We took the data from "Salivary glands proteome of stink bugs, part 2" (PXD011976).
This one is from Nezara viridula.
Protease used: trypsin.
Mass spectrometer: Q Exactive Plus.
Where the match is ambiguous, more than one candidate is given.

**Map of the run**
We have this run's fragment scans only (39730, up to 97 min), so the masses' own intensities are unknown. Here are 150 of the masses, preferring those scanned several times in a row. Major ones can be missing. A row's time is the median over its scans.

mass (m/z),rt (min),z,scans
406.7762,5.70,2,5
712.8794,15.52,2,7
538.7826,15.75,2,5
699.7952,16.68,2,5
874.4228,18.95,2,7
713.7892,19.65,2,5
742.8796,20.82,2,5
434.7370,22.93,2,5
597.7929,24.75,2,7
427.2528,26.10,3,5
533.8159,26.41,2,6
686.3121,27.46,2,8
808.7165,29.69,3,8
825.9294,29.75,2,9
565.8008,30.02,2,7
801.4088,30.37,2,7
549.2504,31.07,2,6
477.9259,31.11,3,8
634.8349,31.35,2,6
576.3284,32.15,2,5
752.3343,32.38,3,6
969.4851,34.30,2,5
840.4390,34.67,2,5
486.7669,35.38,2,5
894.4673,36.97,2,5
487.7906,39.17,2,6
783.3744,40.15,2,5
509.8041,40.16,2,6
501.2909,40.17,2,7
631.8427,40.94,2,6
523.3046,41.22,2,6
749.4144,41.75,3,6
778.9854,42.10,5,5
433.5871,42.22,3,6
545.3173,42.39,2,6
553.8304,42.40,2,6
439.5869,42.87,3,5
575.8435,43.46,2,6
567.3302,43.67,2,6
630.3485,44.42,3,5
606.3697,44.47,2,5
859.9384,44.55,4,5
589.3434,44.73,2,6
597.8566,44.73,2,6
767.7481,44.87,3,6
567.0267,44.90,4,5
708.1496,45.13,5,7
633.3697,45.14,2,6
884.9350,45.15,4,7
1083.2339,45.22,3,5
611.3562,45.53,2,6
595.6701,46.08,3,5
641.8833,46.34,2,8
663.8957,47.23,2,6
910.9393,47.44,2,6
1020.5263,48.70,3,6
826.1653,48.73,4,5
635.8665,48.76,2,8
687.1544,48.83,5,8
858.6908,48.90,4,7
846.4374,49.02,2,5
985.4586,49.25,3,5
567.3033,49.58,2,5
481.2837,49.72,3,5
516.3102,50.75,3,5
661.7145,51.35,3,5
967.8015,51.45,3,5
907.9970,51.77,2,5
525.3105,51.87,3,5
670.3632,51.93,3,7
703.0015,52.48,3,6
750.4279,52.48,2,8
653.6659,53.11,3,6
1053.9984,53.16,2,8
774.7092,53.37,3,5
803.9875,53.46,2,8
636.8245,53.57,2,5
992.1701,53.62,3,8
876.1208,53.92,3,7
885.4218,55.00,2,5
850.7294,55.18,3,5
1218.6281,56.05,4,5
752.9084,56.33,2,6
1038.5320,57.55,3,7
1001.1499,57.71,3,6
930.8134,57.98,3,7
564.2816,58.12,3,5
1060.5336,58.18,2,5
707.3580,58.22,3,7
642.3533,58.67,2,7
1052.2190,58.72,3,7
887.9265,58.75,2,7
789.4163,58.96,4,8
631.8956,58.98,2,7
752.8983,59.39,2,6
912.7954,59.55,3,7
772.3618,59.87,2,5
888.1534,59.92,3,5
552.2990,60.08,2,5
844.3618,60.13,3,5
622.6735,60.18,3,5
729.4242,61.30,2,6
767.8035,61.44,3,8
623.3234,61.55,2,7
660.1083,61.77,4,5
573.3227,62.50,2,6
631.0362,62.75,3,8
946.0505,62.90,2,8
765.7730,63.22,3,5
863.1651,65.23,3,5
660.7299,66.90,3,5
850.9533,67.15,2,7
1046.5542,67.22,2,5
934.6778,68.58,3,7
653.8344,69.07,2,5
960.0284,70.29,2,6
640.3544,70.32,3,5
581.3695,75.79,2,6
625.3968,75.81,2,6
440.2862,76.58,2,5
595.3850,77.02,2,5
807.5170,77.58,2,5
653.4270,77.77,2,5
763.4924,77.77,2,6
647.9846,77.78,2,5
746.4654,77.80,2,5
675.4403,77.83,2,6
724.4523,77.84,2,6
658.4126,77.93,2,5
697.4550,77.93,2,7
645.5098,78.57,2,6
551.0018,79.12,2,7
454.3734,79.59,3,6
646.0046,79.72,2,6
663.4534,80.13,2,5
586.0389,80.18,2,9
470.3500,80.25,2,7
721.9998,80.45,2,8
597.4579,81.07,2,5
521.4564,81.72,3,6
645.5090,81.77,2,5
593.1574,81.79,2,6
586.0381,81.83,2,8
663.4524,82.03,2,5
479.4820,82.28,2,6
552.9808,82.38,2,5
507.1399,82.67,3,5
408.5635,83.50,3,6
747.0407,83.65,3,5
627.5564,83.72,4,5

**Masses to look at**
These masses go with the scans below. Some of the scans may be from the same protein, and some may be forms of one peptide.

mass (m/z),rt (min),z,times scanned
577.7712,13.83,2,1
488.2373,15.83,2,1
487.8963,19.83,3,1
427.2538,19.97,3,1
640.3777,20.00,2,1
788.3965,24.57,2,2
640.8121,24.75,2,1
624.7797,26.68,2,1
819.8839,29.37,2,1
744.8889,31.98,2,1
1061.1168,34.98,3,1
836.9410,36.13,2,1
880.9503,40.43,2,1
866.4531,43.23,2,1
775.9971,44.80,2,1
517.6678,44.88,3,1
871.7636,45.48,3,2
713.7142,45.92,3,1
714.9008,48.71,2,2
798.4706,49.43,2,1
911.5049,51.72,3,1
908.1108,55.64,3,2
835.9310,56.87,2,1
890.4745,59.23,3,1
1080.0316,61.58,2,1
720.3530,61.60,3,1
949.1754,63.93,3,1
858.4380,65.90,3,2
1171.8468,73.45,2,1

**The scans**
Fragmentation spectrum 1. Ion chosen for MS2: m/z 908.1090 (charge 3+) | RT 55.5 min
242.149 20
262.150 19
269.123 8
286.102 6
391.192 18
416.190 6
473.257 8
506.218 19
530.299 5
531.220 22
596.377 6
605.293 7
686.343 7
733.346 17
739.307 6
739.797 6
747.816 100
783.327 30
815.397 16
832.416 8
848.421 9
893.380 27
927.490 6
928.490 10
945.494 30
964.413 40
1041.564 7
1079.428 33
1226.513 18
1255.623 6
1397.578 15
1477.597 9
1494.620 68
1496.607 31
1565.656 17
Annotation:
262.150 → y2 +SR
391.192 → y3 +E
506.218 → y4 +D
605.293 → y5 +V
733.346 → y6 +Q
893.380 → y7 +C[+57.0215]
964.413 → y8 +A
1079.428 → y9 +D
1226.513 → y10 +F
1397.578 → y12 +GN
1494.620 → y13 +P
747.816 → y13²⁺
1565.656 → y14 +A
783.327 → y14²⁺
242.149 → b2 +IQ
832.416 → b7
945.494 → b8 +L
531.220 → y9-H2O²⁺
1477.597 → y13-NH3
739.307 → y13-NH3²⁺
815.397 → b7-NH3
927.490 → b8-H2O
1041.564 → b9-NH3
269.123 → int. PGN
416.190 → int. PGNF
Best hit: IQTIFDNLIVAPGNFDAC[+57.0215]QVDESR (prob. 99%)
Protein: DZF domain-containing protein (NEZAVI_LOCUS1728, A0A9P0E2J1)

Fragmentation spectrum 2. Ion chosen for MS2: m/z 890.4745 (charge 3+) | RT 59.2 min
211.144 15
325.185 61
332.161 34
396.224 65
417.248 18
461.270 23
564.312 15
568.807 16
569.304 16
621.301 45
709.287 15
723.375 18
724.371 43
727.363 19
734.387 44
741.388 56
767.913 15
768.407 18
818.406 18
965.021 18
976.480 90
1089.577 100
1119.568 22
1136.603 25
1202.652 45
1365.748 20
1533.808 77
Annotation:
461.270 → y5
621.301 → y6 +C[+57.0215]
734.387 → y7 +L
976.480 → y9 +NQ
1089.577 → y10 +I
1202.652 → y11 +I
1533.808 → y14 +PAY
965.021 → y18²⁺
741.388 → b8
1136.603 → b12
723.375 → b8-H2O
724.371 → b8-NH3
1119.568 → b12-NH3
211.144 → int. PL
325.185 → int. PLN
332.161 → int. PAY
396.224 → int. PLNA
564.312 → int. PLNAPA
Best hit: QSAINAGVPLNAPAYIINQLC[+57.0215]GSGLK (prob. 90%)
Protein: Acetyl-CoA acetyltransferase, cytosolic (NEZAVI_LOCUS11407, A0A9P0HIZ0)

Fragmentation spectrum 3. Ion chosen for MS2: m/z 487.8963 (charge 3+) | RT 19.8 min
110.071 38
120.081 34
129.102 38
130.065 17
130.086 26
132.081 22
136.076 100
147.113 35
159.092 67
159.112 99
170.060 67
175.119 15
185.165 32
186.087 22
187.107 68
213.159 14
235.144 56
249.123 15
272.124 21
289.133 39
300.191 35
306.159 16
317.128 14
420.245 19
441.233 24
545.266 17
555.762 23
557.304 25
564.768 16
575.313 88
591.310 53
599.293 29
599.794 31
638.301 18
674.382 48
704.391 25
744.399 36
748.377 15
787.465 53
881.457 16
Annotation:
147.113 → y1 +K
420.245 → y4 +SSV
557.304 → y5 +H
564.768 → y10²⁺
638.301 → y11²⁺ +F
129.102 → y1-H2O
130.086 → y1-NH3
555.762 → y10-H2O²⁺
306.159 → a2
110.071 → imm H
120.081 → imm F
159.092 → imm W
Best hit: WFEENAQHSSVK (prob. 90%)
Protein: DZF domain-containing protein (NEZAVI_LOCUS1728, A0A9P0E2J1)

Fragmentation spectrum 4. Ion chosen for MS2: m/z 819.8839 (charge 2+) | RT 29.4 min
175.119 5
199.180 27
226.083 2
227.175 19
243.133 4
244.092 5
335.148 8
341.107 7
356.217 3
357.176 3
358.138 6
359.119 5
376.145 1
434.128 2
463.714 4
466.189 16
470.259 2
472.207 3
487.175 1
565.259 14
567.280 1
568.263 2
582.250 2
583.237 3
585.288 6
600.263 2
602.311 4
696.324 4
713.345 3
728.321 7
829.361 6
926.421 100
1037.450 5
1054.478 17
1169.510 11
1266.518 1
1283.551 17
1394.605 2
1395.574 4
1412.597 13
Annotation:
175.119 → y1 +R
335.148 → y2 +C[+57.0215]
466.189 → y3 +M
565.259 → y4 +V
728.321 → y5 +Y
829.361 → y6 +T
926.421 → y7 +P
463.714 → y7²⁺
1054.478 → y8 +Q
1169.510 → y9 +D
1283.551 → y10 +N
1412.597 → y11 +E
227.175 → b2 +LL
356.217 → b3 +E
470.259 → b4 +N
585.288 → b5 +D
713.345 → b6 +Q
1037.450 → y8-NH3
1266.518 → y10-NH3
1395.574 → y11-NH3
567.280 → b5-H2O
568.263 → b5-NH3
696.324 → b6-NH3
199.180 → a2
226.083 → int. EN-H2O
243.133 → int. LE
244.092 → int. EN
341.107 → int. END-H2O
357.176 → int. LEN
358.138 → int. NDQ
359.119 → int. END
487.175 → int. ENDQ
Best hit: LLENDQPTYVMC[+57.0215]R (prob. 99%)
Protein: Twinfilin (NEZAVI_LOCUS6710, A0A9P0H7A9)

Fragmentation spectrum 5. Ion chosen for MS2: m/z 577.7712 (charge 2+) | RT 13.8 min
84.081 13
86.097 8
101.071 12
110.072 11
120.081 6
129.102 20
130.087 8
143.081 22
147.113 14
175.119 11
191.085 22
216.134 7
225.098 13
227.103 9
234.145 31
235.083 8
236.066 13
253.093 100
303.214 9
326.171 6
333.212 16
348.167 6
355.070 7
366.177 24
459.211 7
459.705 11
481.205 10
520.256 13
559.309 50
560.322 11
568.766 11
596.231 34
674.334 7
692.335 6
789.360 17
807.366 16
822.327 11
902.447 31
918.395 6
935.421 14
Annotation:
147.113 → y1 +K
234.145 → y2 +S
333.212 → y3 +V
559.309 → y5 +PE
674.334 → y6 +D
789.360 → y7 +D
902.447 → y8 +L
520.256 → y9²⁺ +H
253.093 → b2 +DH
366.177 → b3 +L
481.205 → b4 +D
596.231 → b5 +D
822.327 → b7 +PE
129.102 → y1-H2O
130.087 → y1-NH3
216.134 → y2-H2O
235.083 → b2-H2O
348.167 → b3-H2O
225.098 → a2
568.766 → precursor-H2O²⁺
227.103 → int. PE
326.171 → int. PEV
84.081 → imm K-NH3
86.097 → imm L/I
110.072 → imm H
Best hit: DHLDDPEVSK (prob. 99%)
Protein: Adenosine kinase (NEZAVI_LOCUS13563, A0A9P0HM89)

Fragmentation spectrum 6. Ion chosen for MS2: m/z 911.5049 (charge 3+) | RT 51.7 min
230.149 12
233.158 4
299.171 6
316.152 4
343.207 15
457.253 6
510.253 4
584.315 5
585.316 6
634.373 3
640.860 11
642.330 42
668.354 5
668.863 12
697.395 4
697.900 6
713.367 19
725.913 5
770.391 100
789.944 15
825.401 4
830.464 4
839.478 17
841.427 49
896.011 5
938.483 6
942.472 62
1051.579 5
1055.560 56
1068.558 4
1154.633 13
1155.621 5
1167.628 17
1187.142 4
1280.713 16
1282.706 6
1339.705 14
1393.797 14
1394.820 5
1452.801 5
Annotation:
343.207 → y3 +PAR
457.253 → y4 +N
585.316 → y5 +Q
642.330 → y6 +G
713.367 → y7 +A
770.391 → y8 +G
841.427 → y9 +A
942.472 → y10 +T
1055.560 → y11 +L
1154.633 → y12 +V
1282.706 → y13 +Q
1339.705 → y14 +G
1452.801 → y15 +L
230.149 → b2 +TK
1068.558 → b10
1167.628 → b11 +V
584.315 → b11²⁺
1280.713 → b12 +I
640.860 → b12²⁺
1393.797 → b13 +L
697.395 → b13²⁺
725.913 → b14²⁺ +G
789.944 → b15²⁺ +Q
839.478 → b16²⁺ +V
896.011 → b17²⁺ +L
830.464 → b16-H2O²⁺
1187.142 → b24-NH3²⁺
299.171 → int. LGQ
316.152 → int. SEV
510.253 → int. PPSEV
697.900 → b13²⁺ M+1
Best hit: TKLPPSEVSEVILGQVLTAGAGQNPAR (prob. 99%)
Protein: Acetyl-CoA acetyltransferase, cytosolic (NEZAVI_LOCUS11407, A0A9P0HIZ0)

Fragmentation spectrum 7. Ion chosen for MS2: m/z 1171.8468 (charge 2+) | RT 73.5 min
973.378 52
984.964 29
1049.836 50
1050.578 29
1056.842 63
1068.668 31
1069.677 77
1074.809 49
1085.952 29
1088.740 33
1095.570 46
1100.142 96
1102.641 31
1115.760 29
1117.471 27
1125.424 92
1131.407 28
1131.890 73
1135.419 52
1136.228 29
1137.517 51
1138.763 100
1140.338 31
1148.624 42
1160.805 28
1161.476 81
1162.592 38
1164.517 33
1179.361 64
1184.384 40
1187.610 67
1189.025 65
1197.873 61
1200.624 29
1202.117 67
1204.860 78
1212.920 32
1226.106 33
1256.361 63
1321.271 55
Annotation: nothing assigned
Best hit: unidentified

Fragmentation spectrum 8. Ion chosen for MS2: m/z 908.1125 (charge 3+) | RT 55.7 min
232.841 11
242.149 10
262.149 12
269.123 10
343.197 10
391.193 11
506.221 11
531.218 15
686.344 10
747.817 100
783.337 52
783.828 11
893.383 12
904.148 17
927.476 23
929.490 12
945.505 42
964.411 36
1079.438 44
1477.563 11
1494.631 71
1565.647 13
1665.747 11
The same precursor as scan 1 and at about the same time. Recurring here: scan 1's y4, y7, y8, y9, y13, y13²⁺, y14 and y14²⁺.
Annotation:
262.149 → y2 +SR
391.193 → y3 +E
506.221 → y4 +D
893.383 → y7 +C[+57.0215]QV
964.411 → y8 +A
1079.438 → y9 +D
1494.631 → y13
747.817 → y13²⁺
1565.647 → y14 +A
783.337 → y14²⁺
242.149 → b2 +IQ
343.197 → b3 +T
945.505 → b8
531.218 → y9-H2O²⁺
927.476 → b8-H2O
269.123 → int. PGN
Best hit: IQTIFDNLIVAPGNFDAC[+57.0215]QVDESR (prob. 90%)
Protein: DZF domain-containing protein (NEZAVI_LOCUS1728, A0A9P0E2J1)

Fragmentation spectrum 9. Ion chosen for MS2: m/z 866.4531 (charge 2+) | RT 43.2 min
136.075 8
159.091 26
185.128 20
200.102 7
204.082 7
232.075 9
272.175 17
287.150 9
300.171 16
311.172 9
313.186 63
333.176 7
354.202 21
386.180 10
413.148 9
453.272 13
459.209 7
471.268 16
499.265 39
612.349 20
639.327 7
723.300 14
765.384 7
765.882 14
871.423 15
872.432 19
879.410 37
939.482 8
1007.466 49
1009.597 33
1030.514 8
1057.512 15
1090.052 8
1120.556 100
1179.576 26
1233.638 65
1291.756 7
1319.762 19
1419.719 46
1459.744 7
Annotation:
413.148 → y3 +C[+57.0215]AY
879.410 → y7
1007.466 → y8 +Q
1120.556 → y9 +L
1233.638 → y10 +I
1419.719 → y11 +W
185.128 → b2 +IA
313.186 → b3 +Q
499.265 → b4 +W
612.349 → b5 +I
1009.597 → b8 +LQR
1319.762 → b11 +PNV
765.882 → y12-NH3²⁺
471.268 → a4
1291.756 → a11
200.102 → int. AQ
232.075 → int. C[+57.0215]A
272.175 → int. WI-CO
300.171 → int. WI
311.172 → int. PNV
386.180 → int. AQW
136.075 → imm Y
159.091 → imm W
Best hit: IAQWILQRPNVC[+57.0215]AY (prob. 99%)
Protein: Adenosine kinase (NEZAVI_LOCUS13563, A0A9P0HM89)

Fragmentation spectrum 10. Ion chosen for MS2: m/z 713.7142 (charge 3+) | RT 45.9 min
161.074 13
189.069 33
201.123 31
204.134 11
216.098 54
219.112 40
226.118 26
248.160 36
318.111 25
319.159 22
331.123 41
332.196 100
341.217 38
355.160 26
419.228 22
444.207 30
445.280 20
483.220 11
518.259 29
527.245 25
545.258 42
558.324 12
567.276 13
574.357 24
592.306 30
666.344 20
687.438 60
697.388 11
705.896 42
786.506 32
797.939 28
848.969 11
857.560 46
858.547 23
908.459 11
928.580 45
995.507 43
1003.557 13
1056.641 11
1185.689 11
Annotation:
248.160 → y2 +TK
574.357 → y5 +NLV
687.438 → y6 +L
786.506 → y7 +V
928.580 → y9 +AA
1056.641 → y10 +Q
1185.689 → y11 +E
705.896 → y13²⁺ +PQ
797.939 → y15²⁺ +PS
216.098 → b2 +NT
331.123 → b3 +D
444.207 → b4 +L
545.258 → b5 +T
697.388 → y13-NH3²⁺
527.245 → b5-H2O
201.123 → int. VT
226.118 → int. PQ
341.217 → int. LNL
355.160 → int. PQE
483.220 → int. PQEQ
Best hit: NTDLTPSPQEQAAVLNLVTK (prob. 99%)
Protein: DZF domain-containing protein (NEZAVI_LOCUS1728, A0A9P0E2J1)

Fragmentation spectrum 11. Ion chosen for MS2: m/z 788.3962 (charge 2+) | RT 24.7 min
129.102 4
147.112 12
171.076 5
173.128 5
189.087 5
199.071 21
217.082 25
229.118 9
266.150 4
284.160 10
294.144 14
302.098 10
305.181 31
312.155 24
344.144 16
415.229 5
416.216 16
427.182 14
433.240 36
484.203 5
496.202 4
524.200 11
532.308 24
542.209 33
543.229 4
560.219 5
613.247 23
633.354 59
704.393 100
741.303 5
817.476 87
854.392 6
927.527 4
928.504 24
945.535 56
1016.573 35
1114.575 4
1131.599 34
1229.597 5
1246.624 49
Annotation:
147.112 → y1 +K
305.181 → y3 +GT
433.240 → y4 +Q
532.308 → y5 +V
633.354 → y6 +T
704.393 → y7 +A
817.476 → y8 +L
945.535 → y9 +Q
1016.573 → y10 +A
1131.599 → y11 +D
1246.624 → y12 +D
217.082 → b2 +ES
560.219 → b5 +IDD
129.102 → y1-H2O
415.229 → y4-H2O
416.216 → y4-NH3
927.527 → y9-H2O
928.504 → y9-NH3
1114.575 → y11-NH3
1229.597 → y12-NH3
199.071 → b2-H2O
312.155 → b3-H2O
427.182 → b4-H2O
542.209 → b5-H2O
613.247 → b6-H2O
741.303 → b7-H2O
854.392 → b8-H2O
189.087 → a2
229.118 → int. ID
302.098 → int. DDA
344.144 → int. IDD
Best hit: ESIDDAQLATVQGTK (prob. 99%)
Protein: Transcription elongation factor (NEZAVI_LOCUS241, A0A9P0E774)

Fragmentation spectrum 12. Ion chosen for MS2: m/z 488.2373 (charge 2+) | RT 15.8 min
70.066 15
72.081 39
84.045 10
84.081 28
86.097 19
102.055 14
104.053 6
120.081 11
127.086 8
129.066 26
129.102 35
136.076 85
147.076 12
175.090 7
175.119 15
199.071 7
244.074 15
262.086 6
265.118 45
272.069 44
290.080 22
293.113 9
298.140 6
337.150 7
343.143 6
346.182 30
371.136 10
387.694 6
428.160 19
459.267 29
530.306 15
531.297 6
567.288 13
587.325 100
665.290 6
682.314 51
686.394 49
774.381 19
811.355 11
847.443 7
Annotation:
175.119 → y1 +R
346.182 → y3 +GN
459.267 → y4 +L
530.306 → y5 +A
587.325 → y6 +G
686.394 → y7 +V
290.080 → b2 +EC[+57.0215]
272.069 → b2-H2O
371.136 → b3-H2O
428.160 → b4-H2O
102.055 → a1
262.086 → a2
129.066 → int. GA
72.081 → imm V
84.045 → imm E-H2O
86.097 → imm L/I
Best hit: EC[+57.0215]VGALGNR (prob. 99%)
Protein: DZF domain-containing protein (NEZAVI_LOCUS1728, A0A9P0E2J1)

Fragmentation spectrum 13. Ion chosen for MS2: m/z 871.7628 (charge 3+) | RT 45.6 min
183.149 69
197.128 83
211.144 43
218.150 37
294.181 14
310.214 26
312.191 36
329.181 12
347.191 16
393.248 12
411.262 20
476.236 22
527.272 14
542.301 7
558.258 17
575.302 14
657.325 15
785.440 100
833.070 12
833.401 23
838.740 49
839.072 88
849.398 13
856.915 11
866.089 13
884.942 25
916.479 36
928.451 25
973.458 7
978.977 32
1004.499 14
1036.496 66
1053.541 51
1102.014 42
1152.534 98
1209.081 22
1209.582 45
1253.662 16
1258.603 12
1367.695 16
Annotation:
218.150 → y2 +AK
347.191 → y3 +E
476.236 → y4 +E
575.302 → y5 +V
785.440 → y7 +PL
916.479 → y8 +M
1053.541 → y9 +H
527.272 → y9²⁺
1253.662 → y11 +SL
1367.695 → y12 +N
884.942 → y16²⁺
928.451 → y17²⁺ +S
978.977 → y18²⁺ +T
1036.496 → y19²⁺ +D
1102.014 → y20²⁺ +M
1152.534 → y21²⁺ +T
1209.081 → y22²⁺ +I
838.740 → y23³⁺ +P
197.128 → b2 +VP
310.214 → b3 +I
411.262 → b4 +T
542.301 → b5 +M
657.325 → b6 +D
973.458 → b10
849.398 → b16²⁺
329.181 → y3-H2O
393.248 → b4-H2O
866.089 → precursor-NH3³⁺
183.149 → int. PI-CO
211.144 → int. PI
294.181 → int. PIT-H2O
312.191 → int. PIT
558.258 → int. PITMD
839.072 → y23³⁺ M+1
1209.582 → y22²⁺ M+1
Best hit: VPITMDTSGAC[+57.0215]LNSLHMPLVEEAK (prob. 99%)
Protein: Twinfilin (NEZAVI_LOCUS6710, A0A9P0H7A9)

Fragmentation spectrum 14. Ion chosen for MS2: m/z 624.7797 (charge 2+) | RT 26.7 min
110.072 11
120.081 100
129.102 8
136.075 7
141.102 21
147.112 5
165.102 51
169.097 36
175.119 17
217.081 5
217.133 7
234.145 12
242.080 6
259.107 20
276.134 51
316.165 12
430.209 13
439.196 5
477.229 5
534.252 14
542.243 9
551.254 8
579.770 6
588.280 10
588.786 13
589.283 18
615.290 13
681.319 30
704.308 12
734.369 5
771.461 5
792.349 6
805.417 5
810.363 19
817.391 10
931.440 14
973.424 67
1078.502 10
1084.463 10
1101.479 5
Annotation:
147.112 → y1 +K
234.145 → y2 +S
477.229 → y4 +NE
534.252 → y5 +G
681.319 → y6 +F
810.363 → y7 +E
973.424 → y8 +Y
1101.479 → y9 +Q
276.134 → b2 +FQ
439.196 → b3 +Y
129.102 → y1-H2O
792.349 → y7-H2O
1084.463 → y9-NH3
542.243 → y9-H2O²⁺
259.107 → b2-NH3
217.081 → int. ES
120.081 → imm F
136.075 → imm Y
Best hit: FQYEFGNESK (prob. 99%)
Protein: Twinfilin (NEZAVI_LOCUS6710, A0A9P0H7A9)

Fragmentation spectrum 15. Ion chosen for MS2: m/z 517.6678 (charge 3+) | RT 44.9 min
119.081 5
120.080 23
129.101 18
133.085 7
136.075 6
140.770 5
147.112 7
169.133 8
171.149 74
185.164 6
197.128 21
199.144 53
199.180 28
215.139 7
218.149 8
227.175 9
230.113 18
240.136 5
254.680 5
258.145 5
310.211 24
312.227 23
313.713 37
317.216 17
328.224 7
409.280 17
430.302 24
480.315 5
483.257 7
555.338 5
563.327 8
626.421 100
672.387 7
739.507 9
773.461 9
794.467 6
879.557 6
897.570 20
Annotation:
147.112 → y1 +K
218.149 → y2 +A
317.216 → y3 +V
430.302 → y4 +I
626.421 → y6 +PV
313.713 → y6²⁺
739.507 → y7 +L
897.570 → y9 +GT
199.144 → b2 +VV
312.227 → b3 +I
129.101 → y1-H2O
879.557 → y9-H2O
555.338 → y11-NH3²⁺
794.467 → b8-H2O
171.149 → a2
169.133 → int. PV-CO
197.128 → int. PV
199.180 → int. II-CO
215.139 → int. IT
227.175 → int. II
230.113 → int. TQ
310.211 → int. LPV
328.224 → int. IIT
409.280 → int. PVIV
480.315 → int. PVIVA
Best hit: VVIITQGTLPVIVAK (prob. 99%)
Protein: Adenosine kinase (NEZAVI_LOCUS13563, A0A9P0HM89)

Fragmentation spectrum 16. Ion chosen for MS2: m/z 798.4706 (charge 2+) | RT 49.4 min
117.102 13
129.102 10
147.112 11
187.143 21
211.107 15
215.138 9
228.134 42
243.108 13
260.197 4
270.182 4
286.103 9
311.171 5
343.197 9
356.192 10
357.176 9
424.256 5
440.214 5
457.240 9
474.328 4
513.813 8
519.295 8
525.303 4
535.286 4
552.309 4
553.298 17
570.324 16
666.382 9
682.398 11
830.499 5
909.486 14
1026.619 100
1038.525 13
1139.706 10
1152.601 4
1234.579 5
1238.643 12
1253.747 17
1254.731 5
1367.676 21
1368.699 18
Annotation:
147.112 → y1 +K
474.328 → y4 +ILT
830.499 → y7 +NLE
1026.619 → y9 +PV
513.813 → y9²⁺
1139.706 → y10 +L
1253.747 → y11 +N
215.138 → b2 +TL
343.197 → b3 +Q
457.240 → b4 +N
570.324 → b5 +L
129.102 → y1-H2O
682.398 → y12-H2O²⁺
440.214 → b4-NH3
552.309 → b5-H2O
553.298 → b5-NH3
187.143 → a2
243.108 → int. QN
311.171 → int. PVN
356.192 → int. LQN
424.256 → int. NLPV
666.382 → int. PVNLEI
Best hit: TLQNLPVNLEILTK (prob. 99%)
Protein: Transcription elongation factor (NEZAVI_LOCUS241, A0A9P0E774)
Probably co-isolated: VQESLENYIQMLK/2 at m/z 797.91, with b2 228.134, y2 260.197, b3 357.176, y4 519.295, y7 909.486, y8 1038.525, y10 1238.643

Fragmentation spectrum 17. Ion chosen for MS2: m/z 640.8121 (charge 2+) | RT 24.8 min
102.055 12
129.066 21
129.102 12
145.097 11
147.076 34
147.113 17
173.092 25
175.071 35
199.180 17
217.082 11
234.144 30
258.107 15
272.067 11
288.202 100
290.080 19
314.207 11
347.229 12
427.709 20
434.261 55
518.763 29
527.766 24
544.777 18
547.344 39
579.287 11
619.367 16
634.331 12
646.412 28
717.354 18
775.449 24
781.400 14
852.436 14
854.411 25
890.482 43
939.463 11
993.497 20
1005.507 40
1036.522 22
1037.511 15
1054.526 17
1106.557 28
Annotation:
147.113 → y1 +K
234.144 → y2 +S
347.229 → y3 +L
434.261 → y4 +S
547.344 → y5 +I
646.412 → y6 +V
775.449 → y7 +E
890.482 → y8 +D
1005.507 → y9 +D
1106.557 → y10 +T
175.071 → b2 +SS
129.102 → y1-H2O
544.777 → y10-H2O²⁺
258.107 → b3-H2O
147.076 → a2
217.082 → int. TD
314.207 → int. ISL
102.055 → imm E
Best hit: SSTDDEVISLSK (prob. 99%)
Protein: Transcription elongation factor (NEZAVI_LOCUS241, A0A9P0E774)

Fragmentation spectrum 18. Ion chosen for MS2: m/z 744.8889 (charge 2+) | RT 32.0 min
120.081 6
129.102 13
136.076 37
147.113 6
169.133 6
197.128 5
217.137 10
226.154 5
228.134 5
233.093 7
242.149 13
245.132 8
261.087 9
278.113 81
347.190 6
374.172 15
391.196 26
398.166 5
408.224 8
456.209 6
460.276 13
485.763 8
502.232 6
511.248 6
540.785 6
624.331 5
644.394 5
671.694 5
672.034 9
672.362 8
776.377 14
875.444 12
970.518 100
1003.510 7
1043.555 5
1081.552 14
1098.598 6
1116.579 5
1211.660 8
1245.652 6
Annotation:
147.113 → y1 +K
347.190 → y3 +AE
460.276 → y4 +L
644.394 → y6 +AI
970.518 → y9 +PND
485.763 → y9²⁺
1211.660 → y11 +LQ
278.113 → b2 +YN
391.196 → b3 +L
129.102 → y1-H2O
1081.552 → y10-NH3
540.785 → y10-H2O²⁺
261.087 → b2-NH3
374.172 → b3-NH3
502.232 → b4-NH3
228.134 → int. NL
242.149 → int. LQ
398.166 → int. PNDA
511.248 → int. PNDAI
624.331 → int. PNDAIL
136.076 → imm Y
Best hit: YNLQPNDAILAEK (prob. 99%)
Protein: Adenosine kinase (NEZAVI_LOCUS13563, A0A9P0HM89)

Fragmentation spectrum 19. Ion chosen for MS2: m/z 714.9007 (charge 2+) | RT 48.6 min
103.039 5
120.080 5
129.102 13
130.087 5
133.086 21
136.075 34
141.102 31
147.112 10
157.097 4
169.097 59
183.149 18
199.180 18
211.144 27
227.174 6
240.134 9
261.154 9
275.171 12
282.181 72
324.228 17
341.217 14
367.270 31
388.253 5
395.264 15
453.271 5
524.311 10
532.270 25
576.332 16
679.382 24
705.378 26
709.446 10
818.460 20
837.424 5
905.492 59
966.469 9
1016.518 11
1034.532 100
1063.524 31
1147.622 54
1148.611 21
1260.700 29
Annotation:
147.112 → y1 +K
275.171 → y3 +GA
388.253 → y4 +L
576.332 → y6 +ST
705.378 → y7 +E
818.460 → y8 +I
905.492 → y9 +S
1034.532 → y10 +E
1147.622 → y11 +I
1260.700 → y12 +L
679.382 → y13²⁺ +P
169.097 → b2 +AP
282.181 → b3 +L
395.264 → b4 +I
524.311 → b5 +E
129.102 → y1-H2O
130.087 → y1-NH3
1016.518 → y10-H2O
141.102 → a2
367.270 → a4
183.149 → int. PL-CO
199.180 → int. LI-CO
211.144 → int. PL
227.174 → int. LI
324.228 → int. PLI
453.271 → int. PLIE
Best hit: APLIESIESTLGAK (prob. 99%)
Protein: Twinfilin (NEZAVI_LOCUS6710, A0A9P0H7A9)

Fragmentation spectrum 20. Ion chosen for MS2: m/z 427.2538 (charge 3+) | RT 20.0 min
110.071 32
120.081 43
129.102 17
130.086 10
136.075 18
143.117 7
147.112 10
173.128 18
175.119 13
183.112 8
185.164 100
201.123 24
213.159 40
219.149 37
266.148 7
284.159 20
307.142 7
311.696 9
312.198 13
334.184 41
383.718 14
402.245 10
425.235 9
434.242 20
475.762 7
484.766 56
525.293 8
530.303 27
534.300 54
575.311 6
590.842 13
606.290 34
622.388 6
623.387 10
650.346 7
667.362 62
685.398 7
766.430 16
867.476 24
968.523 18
Annotation:
175.119 → y1 +R
402.245 → y3 +NL
530.303 → y4 +Q
667.362 → y5 +H
334.184 → y5²⁺
766.430 → y6 +V
383.718 → y6²⁺
867.476 → y7 +T
434.242 → y7²⁺
968.523 → y8 +T
484.766 → y8²⁺
534.300 → y9²⁺ +V
590.842 → y10²⁺ +L
213.159 → b2 +VL
425.235 → y7-H2O²⁺
475.762 → y8-H2O²⁺
525.293 → y9-H2O²⁺
185.164 → a2
173.128 → int. VT-CO
183.112 → int. VT-H2O
201.123 → int. VT
110.071 → imm H
Best hit: VLVTTVHQNLR (prob. 99%)
Protein: DZF domain-containing protein (NEZAVI_LOCUS1728, A0A9P0E2J1)

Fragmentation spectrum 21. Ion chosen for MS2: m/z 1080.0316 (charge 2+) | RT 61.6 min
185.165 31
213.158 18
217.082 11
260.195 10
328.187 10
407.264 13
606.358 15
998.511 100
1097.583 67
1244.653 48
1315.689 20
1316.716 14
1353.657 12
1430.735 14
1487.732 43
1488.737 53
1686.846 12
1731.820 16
Annotation:
260.195 → y2 +IK
407.264 → y3 +F
606.358 → y5 +AQ
998.511 → y9
1097.583 → y10 +V
1244.653 → y11 +F
1315.689 → y12 +A
1430.735 → y13 +D
1487.732 → y14 +G
213.158 → b2 +IV
328.187 → b3 +D
185.165 → a2
217.082 → int. DT
1488.737 → y14 M+1
Best hit: IVDTN[+0.9840]GAGDAFVGGFMAQFIK (prob. 80%) or IVDTNGAGDAFVGGFMAQFIK isolated at M+1 (prob. 10%)
Protein: Adenosine kinase (NEZAVI_LOCUS13563, A0A9P0HM89)

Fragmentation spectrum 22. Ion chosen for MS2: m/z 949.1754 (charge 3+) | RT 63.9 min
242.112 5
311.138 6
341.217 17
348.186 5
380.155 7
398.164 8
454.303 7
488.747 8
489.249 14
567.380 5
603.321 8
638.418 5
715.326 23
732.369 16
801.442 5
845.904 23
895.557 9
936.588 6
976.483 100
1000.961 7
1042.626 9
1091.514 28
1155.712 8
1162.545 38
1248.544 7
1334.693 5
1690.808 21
Annotation:
603.321 → y5
732.369 → y6 +E
976.483 → y8 +PF
488.747 → y8²⁺
1091.514 → y9 +D
1162.545 → y10 +A
1690.808 → y16
845.904 → y16²⁺
341.217 → b3 +VLQ
454.303 → b4 +L
567.380 → b5 +L
638.418 → b6 +A
895.557 → b9 +SGL
1042.626 → b10 +F
1155.712 → b11 +L
715.326 → y6-NH3
242.112 → int. PGS
Best hit: VLQLLASGLFLPGSSSIADPFETNNVR (prob. 90%)
Protein: DZF domain-containing protein (NEZAVI_LOCUS1728, A0A9P0E2J1)

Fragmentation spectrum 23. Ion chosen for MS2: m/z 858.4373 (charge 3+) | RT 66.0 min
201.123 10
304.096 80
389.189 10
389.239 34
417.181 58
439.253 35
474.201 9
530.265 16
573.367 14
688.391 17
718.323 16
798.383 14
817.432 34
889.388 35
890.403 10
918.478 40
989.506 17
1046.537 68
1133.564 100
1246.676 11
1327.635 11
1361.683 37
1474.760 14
Annotation:
389.239 → y3 +LEK
573.367 → y5 +AI
688.391 → y6 +D
817.432 → y7 +E
918.478 → y8 +T
989.506 → y9 +A
1046.537 → y10 +G
1133.564 → y11 +S
1361.683 → y13 +DI
1474.760 → y14 +L
304.096 → b3 +DGM
417.181 → b4 +L
530.265 → b5 +L
718.323 → b7 +GM
889.388 → b9 +GN
1327.635 → b13
201.123 → int. IS
439.253 → int. PLLD
Best hit: DGMLLGMGNPLLDISGATEDAILEK (prob. 90%)
Protein: Adenosine kinase (NEZAVI_LOCUS13563, A0A9P0HM89)

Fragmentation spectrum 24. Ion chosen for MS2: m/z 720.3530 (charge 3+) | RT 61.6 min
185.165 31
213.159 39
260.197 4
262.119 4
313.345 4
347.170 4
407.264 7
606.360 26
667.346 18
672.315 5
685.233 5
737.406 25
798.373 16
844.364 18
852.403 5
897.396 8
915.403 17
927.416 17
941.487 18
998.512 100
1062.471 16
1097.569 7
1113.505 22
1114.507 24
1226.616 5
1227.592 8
Annotation:
260.197 → y2 +IK
407.264 → y3 +F
606.360 → y5 +AQ
737.406 → y6 +M
941.487 → y8 +GF
998.512 → y9 +G
1097.569 → y10 +V
213.159 → b2 +IV
672.315 → b7
844.364 → b9 +GD
915.403 → b10 +A
1062.471 → b11 +F
897.396 → b10-H2O
185.165 → a2
262.119 → int. GGF
347.170 → int. AQF
Best hit: IVDTN[+0.9840]GAGDAFVGGFMAQFIK (prob. 90%)
Protein: Adenosine kinase (NEZAVI_LOCUS13563, A0A9P0HM89)

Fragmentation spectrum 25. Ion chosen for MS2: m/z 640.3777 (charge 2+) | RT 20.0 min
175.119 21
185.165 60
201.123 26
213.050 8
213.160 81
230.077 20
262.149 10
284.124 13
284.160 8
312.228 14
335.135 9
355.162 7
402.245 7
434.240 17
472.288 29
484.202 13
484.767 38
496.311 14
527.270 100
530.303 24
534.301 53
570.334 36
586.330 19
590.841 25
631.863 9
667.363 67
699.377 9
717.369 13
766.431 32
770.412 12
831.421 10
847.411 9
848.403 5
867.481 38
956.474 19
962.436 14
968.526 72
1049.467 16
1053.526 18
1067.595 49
Same neutral mass as scan 20, in a different charge state and at about the same time. Shared peaks include that scan's y5, y6, y7, y7²⁺, y8, y8²⁺, y9²⁺ and y10²⁺.
Annotation:
175.119 → y1 +R
402.245 → y3 +NL
530.303 → y4 +Q
667.363 → y5 +H
766.431 → y6 +V
867.481 → y7 +T
434.240 → y7²⁺
968.526 → y8 +T
484.767 → y8²⁺
1067.595 → y9 +V
534.301 → y9²⁺
590.841 → y10²⁺ +L
213.160 → b2 +VL
312.228 → b3 +V
496.311 → b5-H2O
185.165 → a2
631.863 → precursor-NH3²⁺
201.123 → int. VT
Best hit: VLVTTVHQNLR (prob. 99%)
Protein: DZF domain-containing protein (NEZAVI_LOCUS1728, A0A9P0E2J1)

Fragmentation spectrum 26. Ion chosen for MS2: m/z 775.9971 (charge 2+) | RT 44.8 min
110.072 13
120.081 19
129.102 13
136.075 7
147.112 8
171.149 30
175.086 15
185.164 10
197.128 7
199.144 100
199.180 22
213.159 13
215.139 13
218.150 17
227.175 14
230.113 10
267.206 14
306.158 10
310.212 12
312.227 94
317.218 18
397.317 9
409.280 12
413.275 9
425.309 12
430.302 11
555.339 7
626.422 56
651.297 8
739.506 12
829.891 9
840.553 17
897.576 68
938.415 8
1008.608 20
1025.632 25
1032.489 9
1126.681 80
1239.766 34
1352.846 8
The same neutral mass as scan 15, at another charge and at about the same time. Recurring here: that scan's b3, y1, y2, y3, y4, y6, y7 and y9.
Annotation:
147.112 → y1 +K
218.150 → y2 +A
317.218 → y3 +V
430.302 → y4 +I
626.422 → y6 +PV
739.506 → y7 +L
840.553 → y8 +T
897.576 → y9 +G
1025.632 → y10 +Q
1126.681 → y11 +T
1239.766 → y12 +I
1352.846 → y13 +I
199.144 → b2 +VV
312.227 → b3 +I
425.309 → b4 +I
129.102 → y1-H2O
413.275 → y4-NH3
1008.608 → y10-NH3
171.149 → a2
397.317 → a4
185.164 → int. VI-CO
197.128 → int. PV
199.180 → int. II-CO
213.159 → int. VI
215.139 → int. IT
227.175 → int. II
230.113 → int. TQ
310.212 → int. LPV
409.280 → int. PVIV
Best hit: VVIITQGTLPVIVAK (prob. 99%)
Protein: Adenosine kinase (NEZAVI_LOCUS13563, A0A9P0HM89)

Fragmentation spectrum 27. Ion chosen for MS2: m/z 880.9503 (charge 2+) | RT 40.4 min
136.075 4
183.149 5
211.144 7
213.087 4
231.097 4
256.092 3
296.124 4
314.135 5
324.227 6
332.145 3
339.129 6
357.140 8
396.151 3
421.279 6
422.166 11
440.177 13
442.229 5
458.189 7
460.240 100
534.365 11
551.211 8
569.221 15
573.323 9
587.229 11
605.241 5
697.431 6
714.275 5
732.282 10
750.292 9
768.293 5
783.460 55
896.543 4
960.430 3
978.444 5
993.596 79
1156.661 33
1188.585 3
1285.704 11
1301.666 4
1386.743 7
Annotation:
460.240 → y4
573.323 → y5 +I
783.460 → y7 +PL
896.543 → y8 +I
993.596 → y9 +P
1156.661 → y10 +Y
1285.704 → y11 +E
1386.743 → y12 +T
605.241 → b6
978.444 → b9 +YPI
1188.585 → b11 +PL
1301.666 → b12 +I
442.229 → y4-H2O
256.092 → b3-H2O
357.140 → b4-H2O
458.189 → b5-H2O
587.229 → b6-H2O
750.292 → b7-H2O
960.430 → b9-H2O
183.149 → int. PI-CO
211.144 → int. PI
213.087 → int. TE-H2O
231.097 → int. TE
296.124 → int. PSE-H2O
314.135 → int. PSE
324.227 → int. IPL
332.145 → int. TTE
421.279 → int. PIPL
534.365 → int. PIPLI
136.075 → imm Y
Best hit: EGSTTEYPIPLIPSEK (prob. 99%)
Protein: Adenosine kinase (NEZAVI_LOCUS13563, A0A9P0HM89)

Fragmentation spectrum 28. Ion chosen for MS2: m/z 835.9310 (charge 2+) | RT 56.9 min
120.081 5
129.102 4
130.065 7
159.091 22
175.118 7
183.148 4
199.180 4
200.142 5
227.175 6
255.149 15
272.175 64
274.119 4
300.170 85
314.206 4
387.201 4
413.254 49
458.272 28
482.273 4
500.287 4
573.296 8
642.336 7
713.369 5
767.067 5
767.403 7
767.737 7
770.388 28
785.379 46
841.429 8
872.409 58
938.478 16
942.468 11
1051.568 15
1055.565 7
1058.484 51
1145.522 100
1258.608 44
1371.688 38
Annotation:
175.118 → y1 +R
458.272 → y4 +SPV
573.296 → y5 +D
785.379 → y7 +PD
872.409 → y8 +S
1058.484 → y9 +W
1145.522 → y10 +S
1258.608 → y11 +L
1371.688 → y12 +L
300.170 → b2 +WL
413.254 → b3 +L
272.175 → a2
199.180 → int. LL-CO
227.175 → int. LL
274.119 → int. SW
314.206 → int. LLS
387.201 → int. LSW
500.287 → int. LLSW
159.091 → imm W
Best hit: WLLLSWSPDDSPVR (prob. 98%)
Protein: Twinfilin (NEZAVI_LOCUS6710, A0A9P0H7A9)

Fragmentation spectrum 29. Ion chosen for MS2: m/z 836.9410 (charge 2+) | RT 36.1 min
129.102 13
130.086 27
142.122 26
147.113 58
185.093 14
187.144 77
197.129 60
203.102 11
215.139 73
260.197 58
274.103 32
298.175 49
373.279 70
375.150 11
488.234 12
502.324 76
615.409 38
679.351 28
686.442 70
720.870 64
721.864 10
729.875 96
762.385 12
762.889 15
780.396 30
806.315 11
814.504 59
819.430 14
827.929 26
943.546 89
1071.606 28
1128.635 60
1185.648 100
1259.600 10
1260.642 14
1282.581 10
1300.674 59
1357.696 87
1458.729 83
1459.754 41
Annotation:
147.113 → y1 +K
260.197 → y2 +L
373.279 → y3 +L
502.324 → y4 +E
615.409 → y5 +L
686.442 → y6 +A
814.504 → y7 +Q
943.546 → y8 +E
1071.606 → y9 +Q
1128.635 → y10 +G
1185.648 → y11 +G
1300.674 → y12 +D
1357.696 → y13 +G
679.351 → y13²⁺
729.875 → y14²⁺ +T
780.396 → y15²⁺ +T
215.139 → b2 +IT
488.234 → b5 +TGD
129.102 → y1-H2O
130.086 → y1-NH3
720.870 → y14-H2O²⁺
197.129 → b2-H2O
298.175 → b3-H2O
1282.581 → b13-H2O
187.144 → a2
827.929 → precursor-H2O²⁺
185.093 → int. TT-H2O
203.102 → int. TT
274.103 → int. TGD
375.150 → int. TTGD
Best hit: ITTGDGGQEQALELLK (prob. 99%)
Protein: Transcription elongation factor (NEZAVI_LOCUS241, A0A9P0E774)

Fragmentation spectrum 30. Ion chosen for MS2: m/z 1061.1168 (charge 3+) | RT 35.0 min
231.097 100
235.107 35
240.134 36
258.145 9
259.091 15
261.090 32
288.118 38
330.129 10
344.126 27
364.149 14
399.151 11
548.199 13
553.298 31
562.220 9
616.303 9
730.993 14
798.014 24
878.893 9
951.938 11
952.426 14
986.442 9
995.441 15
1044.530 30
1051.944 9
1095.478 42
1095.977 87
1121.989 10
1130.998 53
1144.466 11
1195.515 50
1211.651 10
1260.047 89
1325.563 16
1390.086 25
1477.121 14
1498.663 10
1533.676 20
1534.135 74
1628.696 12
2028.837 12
Annotation:
231.097 → y2 +DP
235.107 → b2 +AY
364.149 → b3 +E
1044.530 → b9
995.441 → b18²⁺
1095.478 → b20²⁺ +EA
1130.998 → b21²⁺ +A
1195.515 → b22²⁺ +E
1260.047 → b23²⁺ +E
1325.563 → b24²⁺ +M
1390.086 → b25²⁺ +E
878.893 → b16-NH3²⁺
986.442 → b18-H2O²⁺
1121.989 → b21-H2O²⁺
240.134 → int. EK-H2O
258.145 → int. EK
259.091 → int. EE
261.090 → int. ME
288.118 → int. SEA
330.129 → int. EAE
553.298 → int. PPETK
1095.977 → b20²⁺ M+1
Best hit: AYEKPPETKPGEAEDMESEAAEEMETADP (prob. 90%)
Protein: DZF domain-containing protein (NEZAVI_LOCUS1728, A0A9P0E2J1)

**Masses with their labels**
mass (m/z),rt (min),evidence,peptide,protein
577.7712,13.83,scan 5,DHLDDPEVSK,Adenosine kinase (A0A9P0HM89)
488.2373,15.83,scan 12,EC[+57.0215]VGALGNR,DZF domain-containing protein (A0A9P0E2J1)
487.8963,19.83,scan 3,WFEENAQHSSVK,DZF domain-containing protein (A0A9P0E2J1)
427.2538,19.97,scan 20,VLVTTVHQNLR,DZF domain-containing protein (A0A9P0E2J1)
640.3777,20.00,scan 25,VLVTTVHQNLR,DZF domain-containing protein (A0A9P0E2J1)
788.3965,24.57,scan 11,ESIDDAQLATVQGTK,Transcription elongation factor (A0A9P0E774)
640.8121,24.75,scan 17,SSTDDEVISLSK,Transcription elongation factor (A0A9P0E774)
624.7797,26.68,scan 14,FQYEFGNESK,Twinfilin (A0A9P0H7A9)
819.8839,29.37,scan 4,LLENDQPTYVMC[+57.0215]R,Twinfilin (A0A9P0H7A9)
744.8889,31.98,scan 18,YNLQPNDAILAEK,Adenosine kinase (A0A9P0HM89)
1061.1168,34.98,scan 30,AYEKPPETKPGEAEDMESEAAEEMETADP,DZF domain-containing protein (A0A9P0E2J1)
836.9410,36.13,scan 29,ITTGDGGQEQALELLK,Transcription elongation factor (A0A9P0E774)
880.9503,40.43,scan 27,EGSTTEYPIPLIPSEK,Adenosine kinase (A0A9P0HM89)
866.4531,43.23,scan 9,IAQWILQRPNVC[+57.0215]AY,Adenosine kinase (A0A9P0HM89)
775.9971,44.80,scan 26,VVIITQGTLPVIVAK,Adenosine kinase (A0A9P0HM89)
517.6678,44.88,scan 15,VVIITQGTLPVIVAK,Adenosine kinase (A0A9P0HM89)
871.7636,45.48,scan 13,VPITMDTSGAC[+57.0215]LNSLHMPLVEEAK,Twinfilin (A0A9P0H7A9)
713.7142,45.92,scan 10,NTDLTPSPQEQAAVLNLVTK,DZF domain-containing protein (A0A9P0E2J1)
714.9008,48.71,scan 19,APLIESIESTLGAK,Twinfilin (A0A9P0H7A9)
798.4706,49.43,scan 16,TLQNLPVNLEILTK,Transcription elongation factor (A0A9P0E774)
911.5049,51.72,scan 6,TKLPPSEVSEVILGQVLTAGAGQNPAR,"Acetyl-CoA acetyltransferase, cytosolic (A0A9P0HIZ0)"
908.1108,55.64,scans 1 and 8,IQTIFDNLIVAPGNFDAC[+57.0215]QVDESR,DZF domain-containing protein (A0A9P0E2J1)
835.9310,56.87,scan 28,WLLLSWSPDDSPVR,Twinfilin (A0A9P0H7A9)
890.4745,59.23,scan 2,QSAINAGVPLNAPAYIINQLC[+57.0215]GSGLK,"Acetyl-CoA acetyltransferase, cytosolic (A0A9P0HIZ0)"
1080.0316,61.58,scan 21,IVDTN[+0.9840]GAGDAFVGGFMAQFIK (uncertain),Adenosine kinase (A0A9P0HM89)
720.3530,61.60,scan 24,IVDTN[+0.9840]GAGDAFVGGFMAQFIK,Adenosine kinase (A0A9P0HM89)
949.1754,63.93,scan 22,VLQLLASGLFLPGSSSIADPFETNNVR,DZF domain-containing protein (A0A9P0E2J1)
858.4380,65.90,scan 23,DGMLLGMGNPLLDISGATEDAILEK,Adenosine kinase (A0A9P0HM89)
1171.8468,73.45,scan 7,unassigned,-

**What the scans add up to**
- Scans 1, 3, 8, 10, 12, 20, 22, 25 and 30: 7 peptides of DZF domain-containing protein (NEZAVI_LOCUS1728, A0A9P0E2J1). These scans cover residues 67-110, 140-148, 182-192, 217-228, 278-304 and 361-389 of its 389 residues.
- Scans 2 and 6: 2 peptides of Acetyl-CoA acetyltransferase, cytosolic (NEZAVI_LOCUS11407, A0A9P0HIZ0). These scans cover residues 44-96 of its 394 residues.
- Scans 4, 13, 14, 19 and 28: 5 peptides of Twinfilin (NEZAVI_LOCUS6710, A0A9P0H7A9). These scans cover residues 60-72, 84-97, 154-177, 231-240 and 267-280 of its 338 residues.
- Scans 5, 9, 15, 18, 21, 23, 24, 26 and 27: 7 peptides of Adenosine kinase (NEZAVI_LOCUS13563, A0A9P0HM89). These scans cover residues 7-44, 73-86, 149-158 and 262-313 of its 348 residues.
- Scans 11, 16, 17 and 29: 4 peptides of Transcription elongation factor (NEZAVI_LOCUS241, A0A9P0E774). These scans cover residues 17-46, 59-70 and 236-250 of its 294 residues.